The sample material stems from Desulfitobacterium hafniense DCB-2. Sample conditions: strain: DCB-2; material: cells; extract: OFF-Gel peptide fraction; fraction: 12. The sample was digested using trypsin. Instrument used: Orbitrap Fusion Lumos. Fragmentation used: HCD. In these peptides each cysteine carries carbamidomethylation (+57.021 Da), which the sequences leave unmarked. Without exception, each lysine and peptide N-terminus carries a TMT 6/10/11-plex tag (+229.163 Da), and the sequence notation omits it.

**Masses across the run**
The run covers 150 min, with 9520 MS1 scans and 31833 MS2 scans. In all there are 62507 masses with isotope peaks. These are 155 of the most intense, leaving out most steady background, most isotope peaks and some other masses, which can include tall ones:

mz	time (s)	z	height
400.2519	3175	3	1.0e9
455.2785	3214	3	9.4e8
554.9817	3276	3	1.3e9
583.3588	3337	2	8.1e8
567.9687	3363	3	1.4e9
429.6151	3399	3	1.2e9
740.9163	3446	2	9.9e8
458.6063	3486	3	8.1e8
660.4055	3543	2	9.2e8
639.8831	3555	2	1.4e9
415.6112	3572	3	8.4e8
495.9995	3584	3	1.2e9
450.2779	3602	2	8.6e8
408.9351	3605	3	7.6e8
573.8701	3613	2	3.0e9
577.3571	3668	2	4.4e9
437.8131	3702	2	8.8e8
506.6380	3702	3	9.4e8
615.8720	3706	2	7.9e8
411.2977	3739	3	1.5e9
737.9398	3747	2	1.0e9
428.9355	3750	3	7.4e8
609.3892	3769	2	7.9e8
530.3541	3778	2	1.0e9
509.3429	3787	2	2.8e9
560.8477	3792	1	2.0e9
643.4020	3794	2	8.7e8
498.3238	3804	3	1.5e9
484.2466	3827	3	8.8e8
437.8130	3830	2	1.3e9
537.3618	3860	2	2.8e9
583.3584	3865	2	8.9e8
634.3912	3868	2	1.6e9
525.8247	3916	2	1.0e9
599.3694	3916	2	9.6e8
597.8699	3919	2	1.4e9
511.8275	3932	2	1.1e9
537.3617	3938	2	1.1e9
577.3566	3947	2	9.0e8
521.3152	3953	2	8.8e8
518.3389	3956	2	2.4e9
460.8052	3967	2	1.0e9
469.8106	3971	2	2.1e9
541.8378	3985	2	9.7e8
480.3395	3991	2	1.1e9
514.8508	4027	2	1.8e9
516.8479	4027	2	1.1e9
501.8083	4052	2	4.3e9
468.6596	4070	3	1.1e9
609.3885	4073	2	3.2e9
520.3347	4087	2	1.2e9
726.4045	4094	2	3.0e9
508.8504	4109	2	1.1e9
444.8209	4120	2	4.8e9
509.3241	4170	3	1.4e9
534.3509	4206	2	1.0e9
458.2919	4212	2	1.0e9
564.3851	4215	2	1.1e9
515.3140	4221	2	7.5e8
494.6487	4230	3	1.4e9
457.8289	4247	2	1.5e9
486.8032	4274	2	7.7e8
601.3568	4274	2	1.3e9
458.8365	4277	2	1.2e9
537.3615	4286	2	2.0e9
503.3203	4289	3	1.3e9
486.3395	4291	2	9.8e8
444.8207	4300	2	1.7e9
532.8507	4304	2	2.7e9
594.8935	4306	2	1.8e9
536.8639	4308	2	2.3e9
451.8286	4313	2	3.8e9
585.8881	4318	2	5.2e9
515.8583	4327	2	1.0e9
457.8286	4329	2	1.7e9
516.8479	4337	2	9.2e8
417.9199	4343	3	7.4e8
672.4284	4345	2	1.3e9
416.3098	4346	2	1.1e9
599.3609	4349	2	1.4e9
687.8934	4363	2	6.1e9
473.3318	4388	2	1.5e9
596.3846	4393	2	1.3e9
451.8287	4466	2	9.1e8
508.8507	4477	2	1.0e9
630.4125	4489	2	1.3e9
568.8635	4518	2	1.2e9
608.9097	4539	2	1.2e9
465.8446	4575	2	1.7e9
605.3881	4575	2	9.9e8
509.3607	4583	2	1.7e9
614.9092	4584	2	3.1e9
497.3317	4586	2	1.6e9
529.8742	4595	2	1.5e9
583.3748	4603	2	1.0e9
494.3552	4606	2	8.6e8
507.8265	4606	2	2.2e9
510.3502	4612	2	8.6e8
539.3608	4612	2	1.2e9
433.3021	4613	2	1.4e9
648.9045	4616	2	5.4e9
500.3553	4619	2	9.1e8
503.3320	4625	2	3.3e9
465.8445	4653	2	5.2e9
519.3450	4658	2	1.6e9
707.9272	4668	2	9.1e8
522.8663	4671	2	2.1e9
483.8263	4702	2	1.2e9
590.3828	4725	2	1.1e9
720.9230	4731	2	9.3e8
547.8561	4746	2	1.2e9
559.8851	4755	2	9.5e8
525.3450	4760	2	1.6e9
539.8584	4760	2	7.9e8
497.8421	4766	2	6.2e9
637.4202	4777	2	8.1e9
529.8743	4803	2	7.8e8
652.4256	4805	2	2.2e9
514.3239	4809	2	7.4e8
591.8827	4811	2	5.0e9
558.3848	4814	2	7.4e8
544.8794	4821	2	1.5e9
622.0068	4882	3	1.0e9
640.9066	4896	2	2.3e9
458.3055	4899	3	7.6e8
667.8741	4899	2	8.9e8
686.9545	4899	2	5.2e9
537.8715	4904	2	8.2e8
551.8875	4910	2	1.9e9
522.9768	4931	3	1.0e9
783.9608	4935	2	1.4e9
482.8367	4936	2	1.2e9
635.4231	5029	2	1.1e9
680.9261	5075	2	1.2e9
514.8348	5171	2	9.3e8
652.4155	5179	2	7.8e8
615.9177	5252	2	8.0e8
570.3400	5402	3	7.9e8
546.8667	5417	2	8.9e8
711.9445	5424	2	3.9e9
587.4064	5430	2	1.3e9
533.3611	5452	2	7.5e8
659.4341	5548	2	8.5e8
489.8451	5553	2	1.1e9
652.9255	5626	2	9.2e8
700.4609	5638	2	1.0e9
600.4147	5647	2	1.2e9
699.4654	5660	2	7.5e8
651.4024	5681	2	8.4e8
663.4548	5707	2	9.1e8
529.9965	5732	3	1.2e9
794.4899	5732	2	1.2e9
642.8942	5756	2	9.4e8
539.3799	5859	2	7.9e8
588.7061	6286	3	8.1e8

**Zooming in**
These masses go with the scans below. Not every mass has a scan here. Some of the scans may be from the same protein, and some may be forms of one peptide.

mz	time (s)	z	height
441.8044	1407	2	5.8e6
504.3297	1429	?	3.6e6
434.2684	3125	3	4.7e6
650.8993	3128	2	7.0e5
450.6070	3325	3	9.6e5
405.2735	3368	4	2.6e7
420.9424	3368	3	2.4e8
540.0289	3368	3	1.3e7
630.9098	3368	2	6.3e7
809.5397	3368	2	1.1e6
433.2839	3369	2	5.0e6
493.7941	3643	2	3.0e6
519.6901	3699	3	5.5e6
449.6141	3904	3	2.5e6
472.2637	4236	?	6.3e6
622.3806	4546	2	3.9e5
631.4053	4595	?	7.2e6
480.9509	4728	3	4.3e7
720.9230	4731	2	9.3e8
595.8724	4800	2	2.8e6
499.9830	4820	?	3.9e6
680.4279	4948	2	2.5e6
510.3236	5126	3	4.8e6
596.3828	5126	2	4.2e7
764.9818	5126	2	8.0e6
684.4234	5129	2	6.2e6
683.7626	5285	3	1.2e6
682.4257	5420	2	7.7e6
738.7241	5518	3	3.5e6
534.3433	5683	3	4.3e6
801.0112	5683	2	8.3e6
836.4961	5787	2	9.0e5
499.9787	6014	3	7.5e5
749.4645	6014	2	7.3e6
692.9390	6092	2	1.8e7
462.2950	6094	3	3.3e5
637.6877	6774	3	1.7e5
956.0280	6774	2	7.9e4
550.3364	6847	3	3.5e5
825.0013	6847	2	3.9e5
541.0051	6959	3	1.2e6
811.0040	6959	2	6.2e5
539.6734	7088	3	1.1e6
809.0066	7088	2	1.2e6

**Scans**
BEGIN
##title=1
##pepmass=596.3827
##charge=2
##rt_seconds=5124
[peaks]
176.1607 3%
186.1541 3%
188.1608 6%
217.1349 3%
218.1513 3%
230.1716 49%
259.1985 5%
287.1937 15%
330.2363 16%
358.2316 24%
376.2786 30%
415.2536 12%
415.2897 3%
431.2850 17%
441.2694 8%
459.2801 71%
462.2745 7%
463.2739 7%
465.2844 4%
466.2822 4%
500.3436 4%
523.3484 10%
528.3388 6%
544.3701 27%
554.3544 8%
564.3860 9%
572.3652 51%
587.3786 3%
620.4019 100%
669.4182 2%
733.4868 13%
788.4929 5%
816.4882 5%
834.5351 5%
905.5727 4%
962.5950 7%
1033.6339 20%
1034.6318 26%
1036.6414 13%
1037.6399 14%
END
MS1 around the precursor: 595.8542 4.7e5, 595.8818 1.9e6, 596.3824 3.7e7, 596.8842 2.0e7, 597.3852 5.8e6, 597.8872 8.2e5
Possible peptides:
* GATLPFK 99%
Protein: Glycosyl transferase family 2 (Dhaf_4180, B8FTU6)
Labelled peaks:
  230.17 tag ion
  259.20 a1
  287.19 b1
  330.24 a2
  358.23 b2
  376.28 y1
  431.29 a3
  441.27 b3-H2O
  459.28 b3
  523.35 y2
  544.37 a4
  554.35 b4-H2O
  572.37 b4
  587.38 precursor-H2O²⁺
  620.40 y3
  669.42 b5
  733.49 y4
  788.49 a6
  816.49 b6
  834.54 y5
  905.57 y6

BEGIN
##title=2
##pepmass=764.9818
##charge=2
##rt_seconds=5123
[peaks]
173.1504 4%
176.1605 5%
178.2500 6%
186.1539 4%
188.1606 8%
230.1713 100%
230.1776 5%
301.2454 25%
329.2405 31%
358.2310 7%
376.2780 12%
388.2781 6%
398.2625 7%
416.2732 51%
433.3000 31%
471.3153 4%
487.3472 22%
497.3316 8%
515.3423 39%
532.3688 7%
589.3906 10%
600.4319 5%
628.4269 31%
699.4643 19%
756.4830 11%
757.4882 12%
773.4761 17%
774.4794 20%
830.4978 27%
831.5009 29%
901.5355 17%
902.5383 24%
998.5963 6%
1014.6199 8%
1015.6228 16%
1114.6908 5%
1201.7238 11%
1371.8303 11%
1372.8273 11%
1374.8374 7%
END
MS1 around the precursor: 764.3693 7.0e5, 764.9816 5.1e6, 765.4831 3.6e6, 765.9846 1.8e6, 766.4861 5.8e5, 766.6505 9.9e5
Possible peptides:
* VSVLAGPSGVGK 99%
Protein: Small ribosomal subunit biogenesis GTPase RsgA (rsgA, B8FS71)
Labelled peaks:
  230.17 tag ion
  301.25 a1
  329.24 b1
  376.28 y1
  388.28 a2
  398.26 b2-H2O
  416.27 b2
  433.30 y2
  487.35 a3
  497.33 b3-H2O
  515.34 b3
  532.37 y3
  589.39 y4
  600.43 a4
  628.43 b4
  699.46 b5
  756.48 b6
  773.48 y6
  830.50 y7
  901.54 y8
  1014.62 y9

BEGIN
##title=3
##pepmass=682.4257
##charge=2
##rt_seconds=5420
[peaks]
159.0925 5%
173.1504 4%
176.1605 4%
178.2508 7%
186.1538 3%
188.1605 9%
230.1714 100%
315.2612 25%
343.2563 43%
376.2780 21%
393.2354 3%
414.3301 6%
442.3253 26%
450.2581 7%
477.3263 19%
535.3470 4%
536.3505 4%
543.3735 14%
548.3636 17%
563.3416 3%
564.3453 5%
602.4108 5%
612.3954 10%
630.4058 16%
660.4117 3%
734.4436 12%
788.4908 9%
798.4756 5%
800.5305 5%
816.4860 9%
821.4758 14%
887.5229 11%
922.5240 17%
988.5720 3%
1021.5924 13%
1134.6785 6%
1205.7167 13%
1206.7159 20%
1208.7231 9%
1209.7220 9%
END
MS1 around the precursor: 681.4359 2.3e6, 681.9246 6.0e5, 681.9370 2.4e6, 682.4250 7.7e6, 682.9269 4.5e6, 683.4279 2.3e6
Possible peptides:
* LVTSWATK 99%
Protein: Threonine aldolase (Dhaf_1081, B8FZR7)
Labelled peaks:
  159.09 imm W
  230.17 tag ion
  315.26 a1
  343.26 b1
  376.28 y1
  414.33 a2
  442.33 b2
  477.33 y2
  543.37 b3
  548.36 y3
  602.41 a4
  612.40 b4-H2O
  630.41 b4
  734.44 y4
  788.49 a5
  798.48 b5-H2O
  816.49 b5
  821.48 y5
  887.52 b6
  922.52 y6
  988.57 b7
  1021.59 y7

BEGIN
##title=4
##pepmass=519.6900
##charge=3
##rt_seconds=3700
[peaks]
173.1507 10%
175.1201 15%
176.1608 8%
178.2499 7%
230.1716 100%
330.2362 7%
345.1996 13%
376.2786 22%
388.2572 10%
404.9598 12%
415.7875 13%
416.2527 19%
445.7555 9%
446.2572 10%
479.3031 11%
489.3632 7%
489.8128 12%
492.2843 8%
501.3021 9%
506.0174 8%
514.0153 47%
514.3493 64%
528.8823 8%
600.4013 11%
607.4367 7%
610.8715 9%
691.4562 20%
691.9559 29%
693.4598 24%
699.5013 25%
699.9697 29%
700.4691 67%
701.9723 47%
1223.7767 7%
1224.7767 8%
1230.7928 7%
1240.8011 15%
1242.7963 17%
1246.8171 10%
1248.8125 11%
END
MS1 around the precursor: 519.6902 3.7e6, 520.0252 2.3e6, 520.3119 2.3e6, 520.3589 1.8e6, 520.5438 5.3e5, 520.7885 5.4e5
Possible peptides:
* DRKPLLK 99%
Protein: Mycofactocin maturase MftC (Dhaf_3352, B8G2M0)
Labelled peaks:
  230.17 tag ion
  345.20 b1
  376.28 y1
  404.96 y6³⁺
  489.36 y2
  501.30 b2
  514.02 precursor-NH3³⁺
  514.35 precursor-NH3³⁺ iso1
  528.88 y5²⁺
  699.50 y4

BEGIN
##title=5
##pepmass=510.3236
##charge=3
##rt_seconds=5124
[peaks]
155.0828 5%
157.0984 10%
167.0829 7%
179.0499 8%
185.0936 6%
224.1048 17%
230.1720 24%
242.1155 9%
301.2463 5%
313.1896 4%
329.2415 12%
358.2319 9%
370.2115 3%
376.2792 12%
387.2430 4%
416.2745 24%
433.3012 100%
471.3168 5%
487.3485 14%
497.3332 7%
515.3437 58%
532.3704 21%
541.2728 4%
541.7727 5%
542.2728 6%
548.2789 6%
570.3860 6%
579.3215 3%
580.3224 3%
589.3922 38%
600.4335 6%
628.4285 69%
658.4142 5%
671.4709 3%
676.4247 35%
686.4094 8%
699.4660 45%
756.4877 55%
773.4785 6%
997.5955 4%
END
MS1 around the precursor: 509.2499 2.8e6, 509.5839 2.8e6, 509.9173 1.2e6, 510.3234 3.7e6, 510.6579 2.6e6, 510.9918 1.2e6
The same neutral mass as scan 2, in a different charge state and at about the same time. The peaks in common include scan 2's b4, b5, b6, y1, y2, y3, y4 and y6.
Possible peptides:
* VSVLAGPSGVGK 99%
Protein: Small ribosomal subunit biogenesis GTPase RsgA (rsgA, B8FS71)
Labelled peaks:
  155.08 int. GP
  157.10 int. GV
  167.08 int. PS-H2O
  185.09 int. PS
  224.10 int. GPS-H2O
  230.17 tag ion
  242.12 int. GPS
  301.25 a1
  329.24 b1
  376.28 y1
  387.24 y6²⁺
  416.27 b2
  433.30 y2
  487.35 a3
  497.33 b3-H2O
  515.34 b3
  532.37 y3
  589.39 y4
  600.43 a4
  628.43 b4
  658.41 y5-H2O
  671.47 a5
  676.42 y5
  699.47 b5
  756.49 b6
  773.48 y6
  997.60 b9

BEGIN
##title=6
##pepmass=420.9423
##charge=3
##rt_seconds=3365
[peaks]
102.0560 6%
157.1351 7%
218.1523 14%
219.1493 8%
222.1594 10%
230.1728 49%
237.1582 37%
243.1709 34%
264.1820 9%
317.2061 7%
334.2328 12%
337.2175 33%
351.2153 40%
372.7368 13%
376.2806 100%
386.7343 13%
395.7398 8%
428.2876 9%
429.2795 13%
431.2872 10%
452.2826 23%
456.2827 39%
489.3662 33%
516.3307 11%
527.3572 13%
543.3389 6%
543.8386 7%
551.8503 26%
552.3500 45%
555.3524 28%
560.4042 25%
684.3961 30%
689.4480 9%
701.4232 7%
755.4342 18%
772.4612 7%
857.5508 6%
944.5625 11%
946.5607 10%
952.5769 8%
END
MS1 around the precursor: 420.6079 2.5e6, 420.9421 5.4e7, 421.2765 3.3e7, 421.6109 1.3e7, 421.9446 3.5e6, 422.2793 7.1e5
Possible peptides:
* SRVEAIK 99%
Protein: Chaperonin GroEL (groEL, B8FNT7)
Labelled peaks:
  102.06 imm E
  230.17 tag ion
  237.16 b2²⁺
  317.21 b1
  351.22 b4²⁺
  376.28 y1
  386.73 b5²⁺
  456.28 b2-NH3
  489.37 y2
  555.35 b3-NH3
  560.40 y3
  684.40 b4-NH3
  689.45 y4
  701.42 b4
  755.43 b5-NH3
  772.46 b5

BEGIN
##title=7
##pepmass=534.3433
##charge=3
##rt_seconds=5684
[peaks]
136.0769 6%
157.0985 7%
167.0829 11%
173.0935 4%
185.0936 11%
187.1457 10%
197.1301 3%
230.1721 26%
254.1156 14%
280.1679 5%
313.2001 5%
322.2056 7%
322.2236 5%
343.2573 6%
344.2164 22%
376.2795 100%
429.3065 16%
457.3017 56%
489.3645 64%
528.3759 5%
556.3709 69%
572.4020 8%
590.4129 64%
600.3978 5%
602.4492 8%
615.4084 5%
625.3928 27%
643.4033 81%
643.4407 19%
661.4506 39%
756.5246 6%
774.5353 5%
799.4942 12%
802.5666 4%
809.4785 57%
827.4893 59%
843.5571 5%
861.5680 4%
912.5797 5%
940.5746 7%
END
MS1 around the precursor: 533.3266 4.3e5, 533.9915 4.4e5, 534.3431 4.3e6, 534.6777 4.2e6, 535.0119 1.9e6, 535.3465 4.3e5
Possible peptides:
* NIVSPSLATLK 99%
Protein: Transcriptional regulator, XRE family (Dhaf_1034, B8FZM0)
Labelled peaks:
  157.10 int. SP-CO
  167.08 int. SP-H2O
  173.09 int. AT
  185.09 int. SP
  230.17 tag ion
  322.22 y4-H2O²⁺
  344.22 b1
  376.28 y1
  429.31 a2
  457.30 b2
  489.36 y2
  528.38 a3
  556.37 b3
  572.40 y3-H2O
  590.41 y3
  615.41 a4
  625.39 b4-H2O
  643.40 b4
  643.44 y4-H2O
  661.45 y4
  756.52 y5-H2O
  774.54 y5
  799.49 a6
  809.48 b6-H2O
  827.49 b6
  843.56 y6-H2O
  861.57 y6
  912.58 a7
  940.57 b7

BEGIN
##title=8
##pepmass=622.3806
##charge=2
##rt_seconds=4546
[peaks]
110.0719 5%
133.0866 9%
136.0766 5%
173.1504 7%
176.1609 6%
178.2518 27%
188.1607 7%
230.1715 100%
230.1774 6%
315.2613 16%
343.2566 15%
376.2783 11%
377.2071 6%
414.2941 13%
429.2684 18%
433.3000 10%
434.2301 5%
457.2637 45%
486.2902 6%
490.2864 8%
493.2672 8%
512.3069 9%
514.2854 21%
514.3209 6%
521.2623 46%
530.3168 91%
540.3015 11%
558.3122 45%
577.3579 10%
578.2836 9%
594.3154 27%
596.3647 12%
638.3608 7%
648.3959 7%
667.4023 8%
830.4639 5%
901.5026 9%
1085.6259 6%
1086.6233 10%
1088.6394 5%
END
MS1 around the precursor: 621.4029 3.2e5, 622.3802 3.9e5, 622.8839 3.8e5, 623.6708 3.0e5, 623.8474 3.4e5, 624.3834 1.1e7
Possible peptides:
* IAYAYGK 99%
Protein: Carbamoyltransferase (Dhaf_3636, B8FQW6)
Labelled peaks:
  136.08 imm Y
  230.17 tag ion
  315.26 a1
  343.26 b1
  376.28 y1
  414.29 b2
  433.30 y2
  577.36 b3
  596.36 y3
  648.40 b4
  667.40 y4
  830.46 y5
  901.50 y6

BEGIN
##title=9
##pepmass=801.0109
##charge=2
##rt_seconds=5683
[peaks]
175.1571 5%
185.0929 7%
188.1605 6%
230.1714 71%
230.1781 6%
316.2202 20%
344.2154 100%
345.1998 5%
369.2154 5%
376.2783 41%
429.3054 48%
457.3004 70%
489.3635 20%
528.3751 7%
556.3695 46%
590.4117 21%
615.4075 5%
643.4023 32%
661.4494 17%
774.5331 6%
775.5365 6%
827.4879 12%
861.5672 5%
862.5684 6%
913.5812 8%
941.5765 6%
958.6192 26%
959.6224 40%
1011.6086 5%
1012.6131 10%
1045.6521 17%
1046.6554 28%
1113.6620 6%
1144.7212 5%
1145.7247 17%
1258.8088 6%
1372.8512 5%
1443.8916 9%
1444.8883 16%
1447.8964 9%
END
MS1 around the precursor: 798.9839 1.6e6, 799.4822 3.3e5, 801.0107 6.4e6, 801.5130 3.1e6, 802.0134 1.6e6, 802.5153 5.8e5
The same neutral mass as scan 7, in a different charge state and at about the same time. The peaks in common include that scan's b4, b6, y1, y2, y3, y4, y5 and y6.
Possible peptides:
* NIVSPSLATLK 99%
Protein: Transcriptional regulator, XRE family (Dhaf_1034, B8FZM0)
Labelled peaks:
  185.09 int. SP
  230.17 tag ion
  316.22 a1
  344.22 b1
  369.22 int. PSLA
  376.28 y1
  429.31 a2
  457.30 b2
  489.36 y2
  528.38 a3
  556.37 b3
  590.41 y3
  615.41 a4
  643.40 b4
  661.45 y4
  774.53 y5
  827.49 b6
  861.57 y6
  958.62 y7
  1011.61 b8
  1045.65 y8
  1144.72 y9

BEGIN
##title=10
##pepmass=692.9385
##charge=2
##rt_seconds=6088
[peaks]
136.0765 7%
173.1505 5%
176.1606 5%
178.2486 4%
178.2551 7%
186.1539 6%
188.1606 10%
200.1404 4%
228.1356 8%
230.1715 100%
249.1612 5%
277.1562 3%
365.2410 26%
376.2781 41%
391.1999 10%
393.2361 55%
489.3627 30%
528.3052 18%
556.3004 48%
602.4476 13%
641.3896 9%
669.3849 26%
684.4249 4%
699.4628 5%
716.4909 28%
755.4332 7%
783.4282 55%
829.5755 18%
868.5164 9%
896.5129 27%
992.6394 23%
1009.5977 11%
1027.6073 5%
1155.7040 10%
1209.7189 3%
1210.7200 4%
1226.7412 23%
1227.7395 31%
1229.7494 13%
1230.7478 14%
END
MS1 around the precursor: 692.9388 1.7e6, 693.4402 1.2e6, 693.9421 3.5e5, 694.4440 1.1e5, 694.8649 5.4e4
Possible peptides:
* YYINILK 99%
Protein: Glycosyl transferase family 2 (Dhaf_4180, B8FTU6)
Labelled peaks:
  136.08 imm Y
  200.14 int. IN-CO
  228.14 int. IN
  230.17 tag ion
  249.16 int. YI-CO
  277.16 int. YI
  365.24 a1
  376.28 y1
  391.20 int. YIN
  393.24 b1
  489.36 y2
  528.31 a2
  556.30 b2
  602.45 y3
  641.39 a3
  669.38 b3
  684.42 precursor-NH3²⁺
  699.46 y4-NH3
  716.49 y4
  755.43 a4
  783.43 b4
  829.58 y5
  868.52 a5
  896.51 b5
  992.64 y6
  1009.60 b6

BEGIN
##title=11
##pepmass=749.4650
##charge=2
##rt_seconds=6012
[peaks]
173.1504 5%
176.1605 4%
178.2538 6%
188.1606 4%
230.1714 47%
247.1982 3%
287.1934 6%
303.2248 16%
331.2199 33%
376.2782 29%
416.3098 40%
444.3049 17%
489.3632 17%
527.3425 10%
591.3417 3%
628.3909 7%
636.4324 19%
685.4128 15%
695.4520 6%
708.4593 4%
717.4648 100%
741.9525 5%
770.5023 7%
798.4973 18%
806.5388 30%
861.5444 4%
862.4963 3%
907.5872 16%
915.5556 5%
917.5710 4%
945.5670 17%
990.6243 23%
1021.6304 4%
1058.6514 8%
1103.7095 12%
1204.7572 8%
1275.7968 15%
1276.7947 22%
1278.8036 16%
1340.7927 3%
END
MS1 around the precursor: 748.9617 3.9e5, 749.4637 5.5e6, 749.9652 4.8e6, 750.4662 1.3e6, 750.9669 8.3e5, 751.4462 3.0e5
Possible peptides:
* TIM[Oxidation]TGLFLK 99%
Protein: Helicase domain protein (Dhaf_0637, B8FV56)
Labelled peaks:
  230.17 tag ion
  303.22 a1
  331.22 b1
  376.28 y1
  416.31 a2
  444.30 b2
  489.36 y2
  527.34 b3-CH4SO
  591.34 b3
  628.39 b4-CH4SO
  636.43 y3
  685.41 b5-CH4SO
  717.46 precursor-CH4SO²⁺
  798.50 b6-CH4SO
  806.54 y5
  862.50 b6
  907.59 y6
  945.57 b7-CH4SO
  990.62 y7-CH4SO
  1058.65 b8-CH4SO
  1103.71 y8-CH4SO

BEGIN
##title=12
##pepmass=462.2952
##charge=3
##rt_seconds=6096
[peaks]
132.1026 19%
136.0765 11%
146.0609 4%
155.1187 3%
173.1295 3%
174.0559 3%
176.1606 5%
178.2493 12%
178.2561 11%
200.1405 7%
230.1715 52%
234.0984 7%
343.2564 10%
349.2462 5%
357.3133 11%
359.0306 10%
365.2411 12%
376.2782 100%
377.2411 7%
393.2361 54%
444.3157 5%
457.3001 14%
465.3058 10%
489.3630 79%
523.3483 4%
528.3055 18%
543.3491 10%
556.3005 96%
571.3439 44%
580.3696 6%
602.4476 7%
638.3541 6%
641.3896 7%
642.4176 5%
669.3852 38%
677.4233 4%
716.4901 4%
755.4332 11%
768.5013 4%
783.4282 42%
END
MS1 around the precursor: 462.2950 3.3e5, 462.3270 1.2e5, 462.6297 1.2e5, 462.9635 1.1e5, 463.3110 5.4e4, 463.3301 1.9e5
The same neutral mass as scan 10, at another charge and at about the same time. The peaks in common include that scan's b1, b2, b3, b4, y1, y2, y3 and y4.
Possible peptides:
* YYINILK 99%
Protein: Glycosyl transferase family 2 (Dhaf_4180, B8FTU6)
Labelled peaks:
  136.08 imm Y
  230.17 tag ion
  365.24 a1
  376.28 y1
  393.24 b1
  489.36 y2
  528.31 a2
  556.30 b2
  602.45 y3
  641.39 a3
  669.39 b3
  716.49 y4
  755.43 a4
  783.43 b4

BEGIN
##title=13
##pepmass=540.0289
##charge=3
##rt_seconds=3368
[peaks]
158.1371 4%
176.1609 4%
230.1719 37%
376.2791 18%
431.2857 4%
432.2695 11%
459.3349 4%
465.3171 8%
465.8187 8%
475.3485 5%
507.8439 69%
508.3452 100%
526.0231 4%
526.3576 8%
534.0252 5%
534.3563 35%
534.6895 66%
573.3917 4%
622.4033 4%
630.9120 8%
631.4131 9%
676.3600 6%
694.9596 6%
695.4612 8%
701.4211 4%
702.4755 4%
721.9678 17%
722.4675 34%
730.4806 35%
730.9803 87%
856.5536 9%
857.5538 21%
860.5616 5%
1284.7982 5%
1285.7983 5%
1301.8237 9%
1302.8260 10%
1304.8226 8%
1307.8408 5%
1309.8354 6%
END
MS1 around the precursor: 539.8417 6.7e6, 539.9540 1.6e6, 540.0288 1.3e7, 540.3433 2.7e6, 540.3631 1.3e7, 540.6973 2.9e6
Possible peptides:
* SRVEAIKK 90%
Protein: Chaperonin GroEL (groEL, B8FNT7)
Labelled peaks:
  230.17 tag ion
  376.28 y1
  459.33 y4²⁺
  534.03 precursor-H2O³⁺
  534.36 precursor-NH3³⁺
  534.69 precursor-NH3³⁺ iso1
  573.39 y6²⁺
  701.42 b4

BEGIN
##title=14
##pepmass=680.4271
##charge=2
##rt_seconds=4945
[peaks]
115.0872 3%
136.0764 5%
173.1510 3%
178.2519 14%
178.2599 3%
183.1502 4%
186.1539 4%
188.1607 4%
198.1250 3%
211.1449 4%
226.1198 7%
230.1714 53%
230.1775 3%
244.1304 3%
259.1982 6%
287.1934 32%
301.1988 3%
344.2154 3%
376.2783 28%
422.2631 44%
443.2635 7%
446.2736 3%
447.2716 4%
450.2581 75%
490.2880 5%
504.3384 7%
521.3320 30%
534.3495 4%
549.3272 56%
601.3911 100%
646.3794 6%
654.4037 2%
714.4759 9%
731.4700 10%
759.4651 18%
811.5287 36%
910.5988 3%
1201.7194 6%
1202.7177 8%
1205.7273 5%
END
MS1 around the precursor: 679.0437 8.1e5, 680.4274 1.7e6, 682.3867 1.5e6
Possible peptides:
* GYVPLPQK 99%
Protein: Carbamoyltransferase (Dhaf_3636, B8FQW6)
Labelled peaks:
  136.08 imm Y
  183.15 int. PL-CO
  198.13 int. PQ-CO
  211.14 int. PL
  226.12 int. PQ
  230.17 tag ion
  259.20 a1
  287.19 b1
  376.28 y1
  422.26 a2
  450.26 b2
  504.34 y2
  521.33 a3
  549.33 b3
  601.39 y3
  646.38 b4
  714.48 y4
  731.47 a5
  759.47 b5
  811.53 y5
  910.60 y6

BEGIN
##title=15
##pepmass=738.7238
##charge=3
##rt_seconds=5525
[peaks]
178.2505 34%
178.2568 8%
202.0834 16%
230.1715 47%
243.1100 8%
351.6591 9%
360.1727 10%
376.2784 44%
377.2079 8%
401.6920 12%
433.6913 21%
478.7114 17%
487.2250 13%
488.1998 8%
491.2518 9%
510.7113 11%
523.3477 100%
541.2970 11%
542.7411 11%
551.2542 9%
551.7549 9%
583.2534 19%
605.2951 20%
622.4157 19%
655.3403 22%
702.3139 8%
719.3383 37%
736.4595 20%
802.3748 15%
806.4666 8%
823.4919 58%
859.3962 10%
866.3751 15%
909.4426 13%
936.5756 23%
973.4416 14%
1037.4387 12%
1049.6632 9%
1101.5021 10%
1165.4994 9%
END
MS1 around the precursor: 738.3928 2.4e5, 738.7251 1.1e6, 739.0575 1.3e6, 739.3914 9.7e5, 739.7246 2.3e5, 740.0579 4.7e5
Possible peptides:
* M[Oxidation]NNNM[Oxidation]GNQLISNVFK 99%
Protein: Transcriptional regulator, ArsR family (Dhaf_1216, B8G158)
Labelled peaks:
  202.08 int. SN
  230.17 tag ion
  243.11 int. NQ
  376.28 y1
  377.21 b1
  491.25 b2
  523.35 y2
  541.30 b3-CH4SO
  605.30 b3
  622.42 y3
  655.34 b4-CH4SO
  702.31 b4-NH3
  719.34 b4
  736.46 y4
  802.37 b5-CH4SO
  806.47 y5-NH3
  823.49 y5
  859.40 b6-CH4SO
  866.38 b5
  936.58 y6
  973.44 b7-CH4SO
  1037.44 b7
  1049.66 y7
  1101.50 b8-CH4SO
  1165.50 b8

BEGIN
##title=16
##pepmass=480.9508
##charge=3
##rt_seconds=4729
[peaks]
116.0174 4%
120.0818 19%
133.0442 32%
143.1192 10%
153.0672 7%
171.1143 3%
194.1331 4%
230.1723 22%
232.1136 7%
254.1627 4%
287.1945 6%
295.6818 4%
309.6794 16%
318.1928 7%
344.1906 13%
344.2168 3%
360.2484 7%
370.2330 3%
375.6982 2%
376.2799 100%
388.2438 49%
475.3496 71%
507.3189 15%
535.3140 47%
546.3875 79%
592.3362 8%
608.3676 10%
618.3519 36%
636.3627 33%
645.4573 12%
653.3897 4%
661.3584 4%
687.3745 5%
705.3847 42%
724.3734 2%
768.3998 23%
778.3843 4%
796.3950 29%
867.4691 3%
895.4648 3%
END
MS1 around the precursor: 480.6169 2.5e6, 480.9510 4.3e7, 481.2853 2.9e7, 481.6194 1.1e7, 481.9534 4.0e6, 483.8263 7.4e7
Possible peptides:
* GTFTCVAVK 99%
Protein: Chaperonin GroEL (groEL, B8FNT7)
Labelled peaks:
  120.08 imm F
  133.04 imm C(cam)
  143.12 int. VA-CO
  171.11 int. VA
  230.17 tag ion
  287.19 b1
  360.25 a2
  370.23 b2-H2O
  376.28 y1
  388.24 b2
  475.35 y2
  507.32 a3
  535.31 b3
  546.39 y3
  608.37 a4
  618.35 b4-H2O
  636.36 b4
  645.46 y4
  768.40 a5
  778.38 b5-H2O
  796.40 b5
  867.47 a6
  895.46 b6

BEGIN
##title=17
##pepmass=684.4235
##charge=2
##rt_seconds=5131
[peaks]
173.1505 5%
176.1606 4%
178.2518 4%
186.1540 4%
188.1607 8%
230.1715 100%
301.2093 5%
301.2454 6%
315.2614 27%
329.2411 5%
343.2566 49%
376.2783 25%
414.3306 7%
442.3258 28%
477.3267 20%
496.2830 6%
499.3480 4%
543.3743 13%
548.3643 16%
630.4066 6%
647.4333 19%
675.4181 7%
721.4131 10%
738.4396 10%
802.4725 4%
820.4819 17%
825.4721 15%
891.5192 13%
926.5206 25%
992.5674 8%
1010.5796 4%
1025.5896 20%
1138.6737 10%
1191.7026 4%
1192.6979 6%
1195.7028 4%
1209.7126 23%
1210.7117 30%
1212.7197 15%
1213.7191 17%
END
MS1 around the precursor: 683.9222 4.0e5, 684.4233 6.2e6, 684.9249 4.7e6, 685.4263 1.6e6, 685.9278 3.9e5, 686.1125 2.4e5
Relative to scan 3, this peptide measures about 4.00 Da heavier. Recurring here: that scan's b1, b2, b3, b4, y1, y2 and y3. Moved by the same mass: scan 3's b5 to 820.48, b6 to 891.52, b7 to 992.57, y4 to 738.44, y5 to 825.47.
Possible peptides:
* LVTSW[Trp->Kynurenin]ATK 90%
Protein: Threonine aldolase (Dhaf_1081, B8FZR7)
Labelled peaks:
  230.17 tag ion
  315.26 a1
  343.26 b1
  376.28 y1
  414.33 a2
  442.33 b2
  477.33 y2
  543.37 b3
  548.36 y3
  630.41 b4
  675.42 precursor-H2O²⁺
  721.41 y4-NH3
  738.44 y4
  802.47 b5-H2O
  820.48 b5
  825.47 y5
  891.52 b6
  926.52 y6
  992.57 b7
  1025.59 y7

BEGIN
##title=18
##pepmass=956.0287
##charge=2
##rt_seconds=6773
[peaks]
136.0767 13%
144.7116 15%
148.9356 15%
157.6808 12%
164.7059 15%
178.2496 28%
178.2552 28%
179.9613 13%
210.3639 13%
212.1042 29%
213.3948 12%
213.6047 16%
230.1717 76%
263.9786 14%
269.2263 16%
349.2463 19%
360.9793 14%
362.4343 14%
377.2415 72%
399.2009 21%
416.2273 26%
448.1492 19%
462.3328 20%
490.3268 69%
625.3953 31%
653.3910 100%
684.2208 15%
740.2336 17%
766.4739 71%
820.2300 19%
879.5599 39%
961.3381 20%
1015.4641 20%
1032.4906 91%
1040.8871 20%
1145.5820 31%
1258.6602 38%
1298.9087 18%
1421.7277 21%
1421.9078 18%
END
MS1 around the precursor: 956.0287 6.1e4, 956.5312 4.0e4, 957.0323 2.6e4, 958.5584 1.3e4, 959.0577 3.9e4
Possible peptides:
* FLYLIPNYQNPSGR 90%
Protein: Putative transcriptional regulator, GntR family (Dhaf_3288, B8G2F6)
Labelled peaks:
  136.08 imm Y
  212.10 int. PN
  230.17 tag ion
  349.25 a1
  377.24 b1
  399.20 y4-NH3
  416.23 y4
  462.33 a2
  490.33 b2
  625.40 a3
  653.39 b3
  766.47 b4
  879.56 b5
  1015.46 y9-NH3
  1032.49 y9
  1145.58 y10
  1258.66 y11
  1421.73 y12

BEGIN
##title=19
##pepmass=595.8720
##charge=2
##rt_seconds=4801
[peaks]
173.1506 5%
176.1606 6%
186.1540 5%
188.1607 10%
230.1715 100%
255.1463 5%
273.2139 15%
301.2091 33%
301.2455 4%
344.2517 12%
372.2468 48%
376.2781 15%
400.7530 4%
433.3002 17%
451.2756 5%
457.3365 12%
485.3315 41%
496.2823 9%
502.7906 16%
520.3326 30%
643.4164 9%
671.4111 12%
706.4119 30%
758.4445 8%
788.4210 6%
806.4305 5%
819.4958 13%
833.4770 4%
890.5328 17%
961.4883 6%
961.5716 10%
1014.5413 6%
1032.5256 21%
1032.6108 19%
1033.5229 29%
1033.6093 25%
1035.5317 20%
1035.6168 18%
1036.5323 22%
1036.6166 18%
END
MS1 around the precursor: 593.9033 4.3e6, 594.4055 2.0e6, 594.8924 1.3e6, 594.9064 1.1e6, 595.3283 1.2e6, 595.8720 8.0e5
Possible peptides:
* AALWSGK 99%
Protein: Carbamoyltransferase (Dhaf_3636, B8FQW6)
Labelled peaks:
  230.17 tag ion
  273.21 a1
  301.21 b1
  344.25 a2
  372.25 b2
  376.28 y1
  433.30 y2
  457.34 a3
  485.33 b3
  520.33 y3
  643.42 a4
  671.41 b4
  706.41 y4
  758.44 b5
  819.50 y5
  890.53 y6

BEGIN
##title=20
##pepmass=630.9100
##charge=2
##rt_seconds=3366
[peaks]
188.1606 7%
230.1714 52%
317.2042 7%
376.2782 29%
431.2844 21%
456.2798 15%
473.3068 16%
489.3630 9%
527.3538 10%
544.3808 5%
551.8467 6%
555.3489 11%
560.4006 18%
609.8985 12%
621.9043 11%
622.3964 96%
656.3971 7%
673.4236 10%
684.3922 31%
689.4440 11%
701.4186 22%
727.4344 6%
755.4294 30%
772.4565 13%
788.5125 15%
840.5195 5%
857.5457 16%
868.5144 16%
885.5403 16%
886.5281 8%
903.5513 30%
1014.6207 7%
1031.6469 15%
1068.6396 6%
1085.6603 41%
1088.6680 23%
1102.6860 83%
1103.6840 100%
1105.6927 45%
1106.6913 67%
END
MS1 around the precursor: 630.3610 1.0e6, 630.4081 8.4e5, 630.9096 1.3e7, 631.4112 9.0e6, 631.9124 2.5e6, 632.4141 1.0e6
Same neutral mass as scan 6, in a different charge state and at about the same time. Shared peaks include scan 6's b1, b4, b5, y1, y2, y3 and y4.
Possible peptides:
* SRVEAIK 99%
Protein: Chaperonin GroEL (groEL, B8FNT7)
Labelled peaks:
  230.17 tag ion
  317.20 b1
  376.28 y1
  456.28 b2-NH3
  473.31 b2
  489.36 y2
  544.38 a3
  555.35 b3-NH3
  560.40 y3
  621.90 precursor-H2O²⁺
  622.40 precursor-NH3²⁺
  673.42 a4
  684.39 b4-NH3
  689.44 y4
  701.42 b4
  755.43 b5-NH3
  772.46 b5
  788.51 y5
  857.55 a6
  868.51 b6-NH3
  885.54 b6

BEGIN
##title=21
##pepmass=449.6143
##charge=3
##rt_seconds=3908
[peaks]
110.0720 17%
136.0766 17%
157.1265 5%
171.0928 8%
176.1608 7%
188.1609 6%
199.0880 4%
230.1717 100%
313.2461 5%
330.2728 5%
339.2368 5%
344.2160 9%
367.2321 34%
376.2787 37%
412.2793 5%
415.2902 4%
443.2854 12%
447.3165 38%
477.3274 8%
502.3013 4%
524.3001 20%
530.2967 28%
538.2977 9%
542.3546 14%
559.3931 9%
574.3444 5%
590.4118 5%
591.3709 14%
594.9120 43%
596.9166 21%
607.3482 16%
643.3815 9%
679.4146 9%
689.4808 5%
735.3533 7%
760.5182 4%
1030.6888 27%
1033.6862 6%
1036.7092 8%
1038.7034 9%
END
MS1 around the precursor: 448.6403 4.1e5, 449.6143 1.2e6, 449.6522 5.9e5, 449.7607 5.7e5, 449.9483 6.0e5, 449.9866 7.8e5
Possible peptides:
* HYLINTK 90%
Protein: Glutamate synthase, NADH/NADPH, small subunit (Dhaf_0947, B8FYC3)
Labelled peaks:
  110.07 imm H
  136.08 imm Y
  230.17 tag ion
  339.24 a1
  344.22 y4-NH3²⁺
  367.23 b1
  376.28 y1
  477.33 y2
  502.30 a2
  530.30 b2
  574.34 y3-NH3
  591.37 y3
  643.38 b3

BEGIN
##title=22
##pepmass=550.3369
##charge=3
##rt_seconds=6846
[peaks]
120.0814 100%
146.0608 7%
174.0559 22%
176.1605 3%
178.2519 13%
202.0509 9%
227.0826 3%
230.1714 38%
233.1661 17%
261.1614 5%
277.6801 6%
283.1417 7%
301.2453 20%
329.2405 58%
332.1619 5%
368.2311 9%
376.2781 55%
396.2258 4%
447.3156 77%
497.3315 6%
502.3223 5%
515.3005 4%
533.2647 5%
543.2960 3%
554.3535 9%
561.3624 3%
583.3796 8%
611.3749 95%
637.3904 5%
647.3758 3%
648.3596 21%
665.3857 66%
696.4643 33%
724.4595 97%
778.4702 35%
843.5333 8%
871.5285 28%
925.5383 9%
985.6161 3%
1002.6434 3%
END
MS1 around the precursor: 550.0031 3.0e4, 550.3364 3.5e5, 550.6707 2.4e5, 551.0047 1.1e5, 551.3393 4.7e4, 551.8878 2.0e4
Possible peptides:
* VPAGGLFLW[Dioxidation]AK 90%
Protein: Putative transcriptional regulator, GntR family (Dhaf_3288, B8G2F6)
Labelled peaks:
  120.08 imm F
  230.17 tag ion
  233.17 int. LF-CO
  261.16 int. LF
  283.14 int. PAGG
  301.25 a1
  329.24 b1
  332.16 int. LW[Dioxidation]
  376.28 y1
  396.23 int. PAGGL
  447.32 y2
  497.33 b3
  543.30 int. PAGGLF
  554.35 b4
  583.38 a5
  611.37 b5
  647.38 y3-H2O
  648.36 y3-NH3
  665.39 y3
  696.46 a6
  724.46 b6
  778.47 y4
  843.53 a7
  871.53 b7
  925.54 y5

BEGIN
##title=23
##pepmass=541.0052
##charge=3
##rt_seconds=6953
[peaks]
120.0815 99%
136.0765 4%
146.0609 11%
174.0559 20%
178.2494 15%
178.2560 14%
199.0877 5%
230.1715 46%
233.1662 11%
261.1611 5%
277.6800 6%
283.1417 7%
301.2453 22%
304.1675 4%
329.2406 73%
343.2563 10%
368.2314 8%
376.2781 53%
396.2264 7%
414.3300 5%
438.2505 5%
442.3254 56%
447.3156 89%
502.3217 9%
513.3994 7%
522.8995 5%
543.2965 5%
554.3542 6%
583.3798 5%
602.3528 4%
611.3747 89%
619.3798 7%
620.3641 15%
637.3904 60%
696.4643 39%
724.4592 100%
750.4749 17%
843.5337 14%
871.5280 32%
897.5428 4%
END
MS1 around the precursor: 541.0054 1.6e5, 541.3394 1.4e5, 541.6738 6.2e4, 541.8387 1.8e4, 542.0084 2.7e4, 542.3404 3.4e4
Relative to scan 22, this peptide measures about 28.00 Da lighter. Recurring here: scan 22's b1, b4, b5, b6, b7, y1 and y2. Moved by the same mass: scan 22's y3 to 637.39, y4 to 750.47, y5 to 897.54.
Possible peptides:
* VPAGGLFLW[Trp->Kynurenin]AK 90%
Protein: Putative transcriptional regulator, GntR family (Dhaf_3288, B8G2F6)
Labelled peaks:
  120.08 imm F
  230.17 tag ion
  233.17 int. LF-CO
  261.16 int. LF
  283.14 int. PAGG
  301.25 a1
  304.17 int. LW[Trp->Kynurenin]
  329.24 b1
  376.28 y1
  396.23 int. PAGGL
  447.32 y2
  543.30 int. PAGGLF
  554.35 b4
  583.38 a5
  611.37 b5
  619.38 y3-H2O
  620.36 y3-NH3
  637.39 y3
  696.46 a6
  724.46 b6
  750.47 y4
  843.53 a7
  871.53 b7
  897.54 y5

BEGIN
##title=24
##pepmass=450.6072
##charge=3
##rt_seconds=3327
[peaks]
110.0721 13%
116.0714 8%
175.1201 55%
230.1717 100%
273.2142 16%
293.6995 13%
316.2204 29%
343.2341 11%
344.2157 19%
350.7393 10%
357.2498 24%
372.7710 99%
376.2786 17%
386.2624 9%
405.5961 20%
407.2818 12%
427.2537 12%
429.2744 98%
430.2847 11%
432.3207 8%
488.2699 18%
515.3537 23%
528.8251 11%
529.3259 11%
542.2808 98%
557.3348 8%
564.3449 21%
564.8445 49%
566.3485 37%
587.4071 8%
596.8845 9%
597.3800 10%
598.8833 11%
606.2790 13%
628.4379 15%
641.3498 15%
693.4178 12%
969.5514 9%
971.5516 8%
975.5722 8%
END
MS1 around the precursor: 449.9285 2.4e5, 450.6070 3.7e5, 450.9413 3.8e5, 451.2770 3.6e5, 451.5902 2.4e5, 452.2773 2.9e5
Possible peptides:
* NM[Oxidation]DVLKR 60%
Protein: Helicase domain protein (Dhaf_0637, B8FV56), if the peptide is right
Labelled peaks:
  175.12 y1
  230.17 tag ion
  316.22 a1
  344.22 b1
  372.77 y4²⁺
  427.25 b2-CH4SO
  429.27 precursor-CH4SO³⁺
  430.28 y5²⁺
  515.35 y2-NH3
  542.28 b3-CH4SO
  606.28 b3
  628.44 y3-NH3
  641.35 b4-CH4SO

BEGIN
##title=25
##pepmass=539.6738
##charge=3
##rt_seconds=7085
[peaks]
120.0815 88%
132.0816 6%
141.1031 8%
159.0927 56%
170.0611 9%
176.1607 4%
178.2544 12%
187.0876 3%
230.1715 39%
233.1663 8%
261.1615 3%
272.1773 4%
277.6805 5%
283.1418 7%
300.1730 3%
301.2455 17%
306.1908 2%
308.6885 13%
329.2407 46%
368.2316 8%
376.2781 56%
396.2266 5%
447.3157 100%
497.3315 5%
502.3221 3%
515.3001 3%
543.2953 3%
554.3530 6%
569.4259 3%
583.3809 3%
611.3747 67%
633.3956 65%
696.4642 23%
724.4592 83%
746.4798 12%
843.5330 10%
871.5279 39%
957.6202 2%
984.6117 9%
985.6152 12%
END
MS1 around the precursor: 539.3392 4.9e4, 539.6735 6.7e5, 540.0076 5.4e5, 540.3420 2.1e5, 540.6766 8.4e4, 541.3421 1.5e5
Relative to scan 23, the neutral mass is about 3.99 Da lighter. Recurring here: scan 23's b1, b4, b5, b6, b7, y1 and y2. Shifted by that mass: scan 23's y3 to 633.40, y4 to 746.48.
Possible peptides:
* VPAGGLFLWAK 99%
Protein: Putative transcriptional regulator, GntR family (Dhaf_3288, B8G2F6)
Labelled peaks:
  120.08 imm F
  159.09 imm W
  230.17 tag ion
  233.17 int. LF-CO
  261.16 int. LF
  272.18 int. LW-CO
  283.14 int. PAGG
  300.17 int. LW
  301.25 a1
  308.69 y3-NH3²⁺
  329.24 b1
  376.28 y1
  396.23 int. PAGGL
  447.32 y2
  497.33 b3
  543.30 int. PAGGLF
  554.35 b4
  583.38 a5
  611.37 b5
  633.40 y3
  696.46 a6
  724.46 b6
  746.48 y4
  843.53 a7
  871.53 b7
  984.61 b8

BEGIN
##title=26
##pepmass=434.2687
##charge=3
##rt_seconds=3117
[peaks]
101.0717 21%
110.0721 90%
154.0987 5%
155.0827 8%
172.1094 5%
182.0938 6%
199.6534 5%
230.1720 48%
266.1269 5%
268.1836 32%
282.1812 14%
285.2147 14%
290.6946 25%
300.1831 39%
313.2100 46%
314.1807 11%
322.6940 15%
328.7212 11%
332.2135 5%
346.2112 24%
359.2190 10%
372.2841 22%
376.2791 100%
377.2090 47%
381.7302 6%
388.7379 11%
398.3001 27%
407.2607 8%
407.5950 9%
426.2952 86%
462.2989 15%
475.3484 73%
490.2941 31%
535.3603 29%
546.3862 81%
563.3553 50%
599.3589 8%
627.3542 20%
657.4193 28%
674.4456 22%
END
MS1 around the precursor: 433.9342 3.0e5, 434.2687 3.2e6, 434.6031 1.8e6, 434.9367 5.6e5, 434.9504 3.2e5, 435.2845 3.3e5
Possible peptides:
* M[Oxidation]IHQAVK 99%
Protein: Thymidylate kinase (tmk, B8FZX7)
Labelled peaks:
  101.07 imm Q
  110.07 imm H
  230.17 tag ion
  266.13 int. HQ
  314.18 b3²⁺
  376.28 y1
  377.21 b1
  426.30 b2-CH4SO
  462.30 a2
  475.35 y2
  490.29 b2
  546.39 y3
  563.36 b3-CH4SO
  599.36 a3
  627.35 b3
  657.42 y4-NH3
  674.45 y4

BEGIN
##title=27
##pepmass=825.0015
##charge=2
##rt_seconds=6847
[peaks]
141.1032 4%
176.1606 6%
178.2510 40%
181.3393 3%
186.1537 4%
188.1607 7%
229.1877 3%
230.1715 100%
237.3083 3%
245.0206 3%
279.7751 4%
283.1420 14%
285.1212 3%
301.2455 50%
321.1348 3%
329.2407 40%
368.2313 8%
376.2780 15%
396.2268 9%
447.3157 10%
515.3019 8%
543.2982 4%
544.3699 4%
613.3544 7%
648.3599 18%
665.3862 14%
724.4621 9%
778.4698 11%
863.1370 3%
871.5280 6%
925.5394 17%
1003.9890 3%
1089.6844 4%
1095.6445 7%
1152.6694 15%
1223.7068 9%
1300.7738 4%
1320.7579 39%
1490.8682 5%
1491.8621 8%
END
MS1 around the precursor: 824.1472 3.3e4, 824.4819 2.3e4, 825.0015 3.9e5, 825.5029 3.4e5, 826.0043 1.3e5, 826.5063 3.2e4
The same neutral mass as scan 22, in a different charge state and at about the same time. Recurring here: scan 22's b1, b6, b7, y1, y2, y3, y4 and y5.
Possible peptides:
* VPAGGLFLW[Dioxidation]AK 90%
Protein: Putative transcriptional regulator, GntR family (Dhaf_3288, B8G2F6)
Labelled peaks:
  230.17 tag ion
  283.14 int. PAGG
  301.25 a1
  329.24 b1
  376.28 y1
  396.23 int. PAGGL
  447.32 y2
  543.30 int. PAGGLF
  648.36 y3-NH3
  665.39 y3
  724.46 b6
  778.47 y4
  871.53 b7
  925.54 y5
  1095.64 y7
  1152.67 y8
  1223.71 y9
  1320.76 y10

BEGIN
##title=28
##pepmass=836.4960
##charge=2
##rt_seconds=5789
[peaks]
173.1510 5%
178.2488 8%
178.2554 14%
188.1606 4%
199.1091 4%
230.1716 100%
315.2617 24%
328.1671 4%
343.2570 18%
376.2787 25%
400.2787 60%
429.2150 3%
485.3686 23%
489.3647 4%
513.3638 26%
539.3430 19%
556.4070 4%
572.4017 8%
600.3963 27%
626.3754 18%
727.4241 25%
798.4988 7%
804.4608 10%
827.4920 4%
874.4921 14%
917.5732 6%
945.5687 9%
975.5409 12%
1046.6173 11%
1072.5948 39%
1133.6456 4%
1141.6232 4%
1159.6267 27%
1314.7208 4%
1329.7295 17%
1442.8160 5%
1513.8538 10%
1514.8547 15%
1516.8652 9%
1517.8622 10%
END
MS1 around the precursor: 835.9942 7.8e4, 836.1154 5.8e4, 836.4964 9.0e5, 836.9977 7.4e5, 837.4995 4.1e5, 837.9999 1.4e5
Possible peptides:
* IGISPTFTSYK 99%
Protein: Winged helix DNA-binding domain-containing protein (Dhaf_4021, B8FT15)
Labelled peaks:
  199.11 int. PT
  230.17 tag ion
  315.26 a1
  343.26 b1
  376.28 y1
  400.28 b2
  485.37 a3
  513.36 b3
  539.34 y2
  572.40 a4
  600.40 b4
  626.38 y3
  727.42 y4
  798.50 b6
  827.49 precursor-H2O²⁺
  874.49 y5
  917.57 a7
  945.57 b7
  975.54 y6
  1046.62 b8
  1072.59 y7
  1133.65 b9
  1141.62 y8-H2O
  1159.63 y8
  1329.73 y10

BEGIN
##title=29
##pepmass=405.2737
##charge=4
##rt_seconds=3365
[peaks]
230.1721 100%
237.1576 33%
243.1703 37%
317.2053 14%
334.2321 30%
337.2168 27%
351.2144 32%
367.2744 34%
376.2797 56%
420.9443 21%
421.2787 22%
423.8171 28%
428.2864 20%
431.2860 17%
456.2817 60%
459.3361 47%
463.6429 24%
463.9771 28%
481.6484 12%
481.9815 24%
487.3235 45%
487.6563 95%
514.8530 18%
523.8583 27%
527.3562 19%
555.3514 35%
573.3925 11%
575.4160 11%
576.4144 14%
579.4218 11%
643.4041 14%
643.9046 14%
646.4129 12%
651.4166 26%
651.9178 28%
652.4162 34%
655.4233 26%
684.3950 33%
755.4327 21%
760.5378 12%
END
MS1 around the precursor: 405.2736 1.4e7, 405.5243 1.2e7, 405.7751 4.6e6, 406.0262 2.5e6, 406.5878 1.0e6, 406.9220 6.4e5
Same neutral mass as scan 13, at another charge and at about the same time. Shared peaks include that scan's y1, y4²⁺ and y6²⁺.
Possible peptides:
* SRVEAIKK 99%
Protein: Chaperonin GroEL (groEL, B8FNT7)
Labelled peaks:
  230.17 tag ion
  237.16 b2²⁺
  317.21 b1
  351.21 b4²⁺
  367.27 y2²⁺
  376.28 y1
  423.82 y3²⁺
  456.28 b2-NH3
  459.34 y4²⁺
  514.85 y5-H2O²⁺
  523.86 y5²⁺
  555.35 b3-NH3
  573.39 y6²⁺
  684.40 b4-NH3
  755.43 b5-NH3

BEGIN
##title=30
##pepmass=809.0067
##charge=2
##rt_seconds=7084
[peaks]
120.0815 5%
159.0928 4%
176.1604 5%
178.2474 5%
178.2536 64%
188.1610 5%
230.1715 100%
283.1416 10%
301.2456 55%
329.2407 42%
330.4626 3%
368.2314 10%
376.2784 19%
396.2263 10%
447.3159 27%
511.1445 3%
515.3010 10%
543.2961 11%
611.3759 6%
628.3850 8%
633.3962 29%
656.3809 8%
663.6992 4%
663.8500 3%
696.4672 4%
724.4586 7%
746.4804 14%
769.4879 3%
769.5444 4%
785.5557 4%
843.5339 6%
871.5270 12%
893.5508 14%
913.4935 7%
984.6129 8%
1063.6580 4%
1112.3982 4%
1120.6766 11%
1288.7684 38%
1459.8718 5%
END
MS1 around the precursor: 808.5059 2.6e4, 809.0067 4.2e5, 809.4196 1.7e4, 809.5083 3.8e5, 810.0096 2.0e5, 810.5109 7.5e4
Same neutral mass as scan 25, at another charge and at about the same time. The peaks in common include that scan's b5, b6, b7, b8, y1, y2, y3 and y4.
Possible peptides:
* VPAGGLFLWAK 99%
Protein: Putative transcriptional regulator, GntR family (Dhaf_3288, B8G2F6)
Labelled peaks:
  120.08 imm F
  159.09 imm W
  230.17 tag ion
  283.14 int. PAGG
  301.25 a1
  329.24 b1
  376.28 y1
  396.23 int. PAGGL
  447.32 y2
  543.30 int. PAGGLF
  611.38 b5
  633.40 y3
  696.47 a6
  724.46 b6
  746.48 y4
  843.53 a7
  871.53 b7
  893.55 y5
  984.61 b8
  1063.66 y7
  1120.68 y8
  1288.77 y10

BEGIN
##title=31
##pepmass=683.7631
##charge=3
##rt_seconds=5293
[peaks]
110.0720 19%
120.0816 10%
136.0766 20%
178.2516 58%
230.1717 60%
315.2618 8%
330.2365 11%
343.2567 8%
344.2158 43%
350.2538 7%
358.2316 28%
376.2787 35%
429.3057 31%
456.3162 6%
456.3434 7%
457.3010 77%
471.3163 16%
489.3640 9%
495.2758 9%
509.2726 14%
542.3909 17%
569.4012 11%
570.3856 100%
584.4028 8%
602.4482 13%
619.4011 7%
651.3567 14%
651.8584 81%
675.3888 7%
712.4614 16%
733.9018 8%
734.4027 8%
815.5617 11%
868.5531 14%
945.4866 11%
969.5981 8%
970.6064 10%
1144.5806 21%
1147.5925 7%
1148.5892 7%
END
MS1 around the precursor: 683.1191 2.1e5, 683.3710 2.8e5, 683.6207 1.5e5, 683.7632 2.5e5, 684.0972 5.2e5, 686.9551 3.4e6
Possible peptides:
* ILQQVGTHQNVLIK 99%
Protein: UDP-glucose/GDP-mannose dehydrogenase (Dhaf_0892, B8FY68)
Labelled peaks:
  110.07 imm H
  230.17 tag ion
  315.26 a1
  343.26 b1
  376.28 y1
  456.34 b2
  489.36 y2
  584.40 b3
  602.45 y3
  712.46 b4
  815.56 y5
  868.55 b6
  969.60 b7

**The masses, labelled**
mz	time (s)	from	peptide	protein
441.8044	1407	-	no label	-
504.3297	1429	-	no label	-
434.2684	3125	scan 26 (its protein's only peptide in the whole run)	M[Oxidation]IHQAVK	tmk (rests on one peptide)
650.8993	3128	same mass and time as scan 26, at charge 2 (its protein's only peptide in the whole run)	M[Oxidation]IHQAVK	tmk (rests on one peptide)
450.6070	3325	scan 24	NM[Oxidation]DVLKR (uncertain)	Helicase domain protein (B8FV56), if the peptide is right
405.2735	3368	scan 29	SRVEAIKK	groEL
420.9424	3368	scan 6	SRVEAIK	groEL
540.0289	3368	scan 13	SRVEAIKK	groEL
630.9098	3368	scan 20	SRVEAIK	groEL
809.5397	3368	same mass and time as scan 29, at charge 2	SRVEAIKK	groEL
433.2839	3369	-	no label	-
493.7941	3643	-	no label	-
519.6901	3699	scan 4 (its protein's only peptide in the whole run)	DRKPLLK	Mycofactocin maturase MftC (B8G2M0) (rests on one peptide)
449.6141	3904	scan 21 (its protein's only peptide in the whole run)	HYLINTK	Glutamate synthase, NADH/NADPH, small subunit (B8FYC3) (rests on one peptide)
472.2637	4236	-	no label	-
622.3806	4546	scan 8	IAYAYGK	Carbamoyltransferase (B8FQW6)
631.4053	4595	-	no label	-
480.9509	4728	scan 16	GTFTCVAVK	groEL
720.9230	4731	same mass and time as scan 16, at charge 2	GTFTCVAVK	groEL
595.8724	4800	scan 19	AALWSGK	Carbamoyltransferase (B8FQW6)
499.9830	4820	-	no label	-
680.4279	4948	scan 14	GYVPLPQK	Carbamoyltransferase (B8FQW6)
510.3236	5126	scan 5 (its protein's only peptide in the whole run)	VSVLAGPSGVGK	rsgA (rests on one peptide)
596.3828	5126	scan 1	GATLPFK	Glycosyl transferase family 2 (B8FTU6)
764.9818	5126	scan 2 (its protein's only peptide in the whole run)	VSVLAGPSGVGK	rsgA (rests on one peptide)
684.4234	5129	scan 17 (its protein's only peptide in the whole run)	LVTSW[Trp->Kynurenin]ATK	Threonine aldolase (B8FZR7) (rests on one peptide)
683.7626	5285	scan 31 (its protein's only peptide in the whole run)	ILQQVGTHQNVLIK	UDP-glucose/GDP-mannose dehydrogenase (B8FY68) (rests on one peptide)
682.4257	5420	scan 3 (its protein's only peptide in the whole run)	LVTSWATK	Threonine aldolase (B8FZR7) (rests on one peptide)
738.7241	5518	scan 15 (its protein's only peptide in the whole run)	M[Oxidation]NNNM[Oxidation]GNQLISNVFK	Transcriptional regulator, ArsR family (B8G158) (rests on one peptide)
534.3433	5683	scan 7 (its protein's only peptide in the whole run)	NIVSPSLATLK	Transcriptional regulator, XRE family (B8FZM0) (rests on one peptide)
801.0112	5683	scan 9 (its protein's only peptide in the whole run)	NIVSPSLATLK	Transcriptional regulator, XRE family (B8FZM0) (rests on one peptide)
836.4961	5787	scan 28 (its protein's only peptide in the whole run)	IGISPTFTSYK	Winged helix DNA-binding domain-containing protein (B8FT15) (rests on one peptide)
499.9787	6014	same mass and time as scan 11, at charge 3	TIM[Oxidation]TGLFLK	Helicase domain protein (B8FV56)
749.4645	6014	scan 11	TIM[Oxidation]TGLFLK	Helicase domain protein (B8FV56)
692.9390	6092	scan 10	YYINILK	Glycosyl transferase family 2 (B8FTU6)
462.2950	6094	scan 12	YYINILK	Glycosyl transferase family 2 (B8FTU6)
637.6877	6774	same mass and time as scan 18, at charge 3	FLYLIPNYQNPSGR	Putative transcriptional regulator, GntR family (B8G2F6)
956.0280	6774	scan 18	FLYLIPNYQNPSGR	Putative transcriptional regulator, GntR family (B8G2F6)
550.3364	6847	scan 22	VPAGGLFLW[Dioxidation]AK	Putative transcriptional regulator, GntR family (B8G2F6)
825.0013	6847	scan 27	VPAGGLFLW[Dioxidation]AK	Putative transcriptional regulator, GntR family (B8G2F6)
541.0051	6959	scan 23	VPAGGLFLW[Trp->Kynurenin]AK	Putative transcriptional regulator, GntR family (B8G2F6)
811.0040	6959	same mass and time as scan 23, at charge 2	VPAGGLFLW[Trp->Kynurenin]AK	Putative transcriptional regulator, GntR family (B8G2F6)
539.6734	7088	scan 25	VPAGGLFLWAK	Putative transcriptional regulator, GntR family (B8G2F6)
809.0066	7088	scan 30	VPAGGLFLWAK	Putative transcriptional regulator, GntR family (B8G2F6)

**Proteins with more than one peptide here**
- Scans 1, 10 and 12: 2 peptides of Glycosyl transferase family 2 (Dhaf_4180, B8FTU6). These scans cover residues 109-122 of its 506 residues.
- Scans 6, 13, 16, 20 and 29: 3 peptides of Chaperonin GroEL (groEL, B8FNT7). These scans cover residues 267-275 and 342-349 of its 544 residues.
- Scans 8, 14 and 19: 3 peptides of Carbamoyltransferase (Dhaf_3636, B8FQW6). These scans cover residues 380-387, 549-555 and 628-634 of its 758 residues.
- Scans 18, 22, 23, 25, 27 and 30: 2 peptides of Putative transcriptional regulator, GntR family (Dhaf_3288, B8G2F6). These scans cover residues 163-176 and 314-324 of its 386 residues.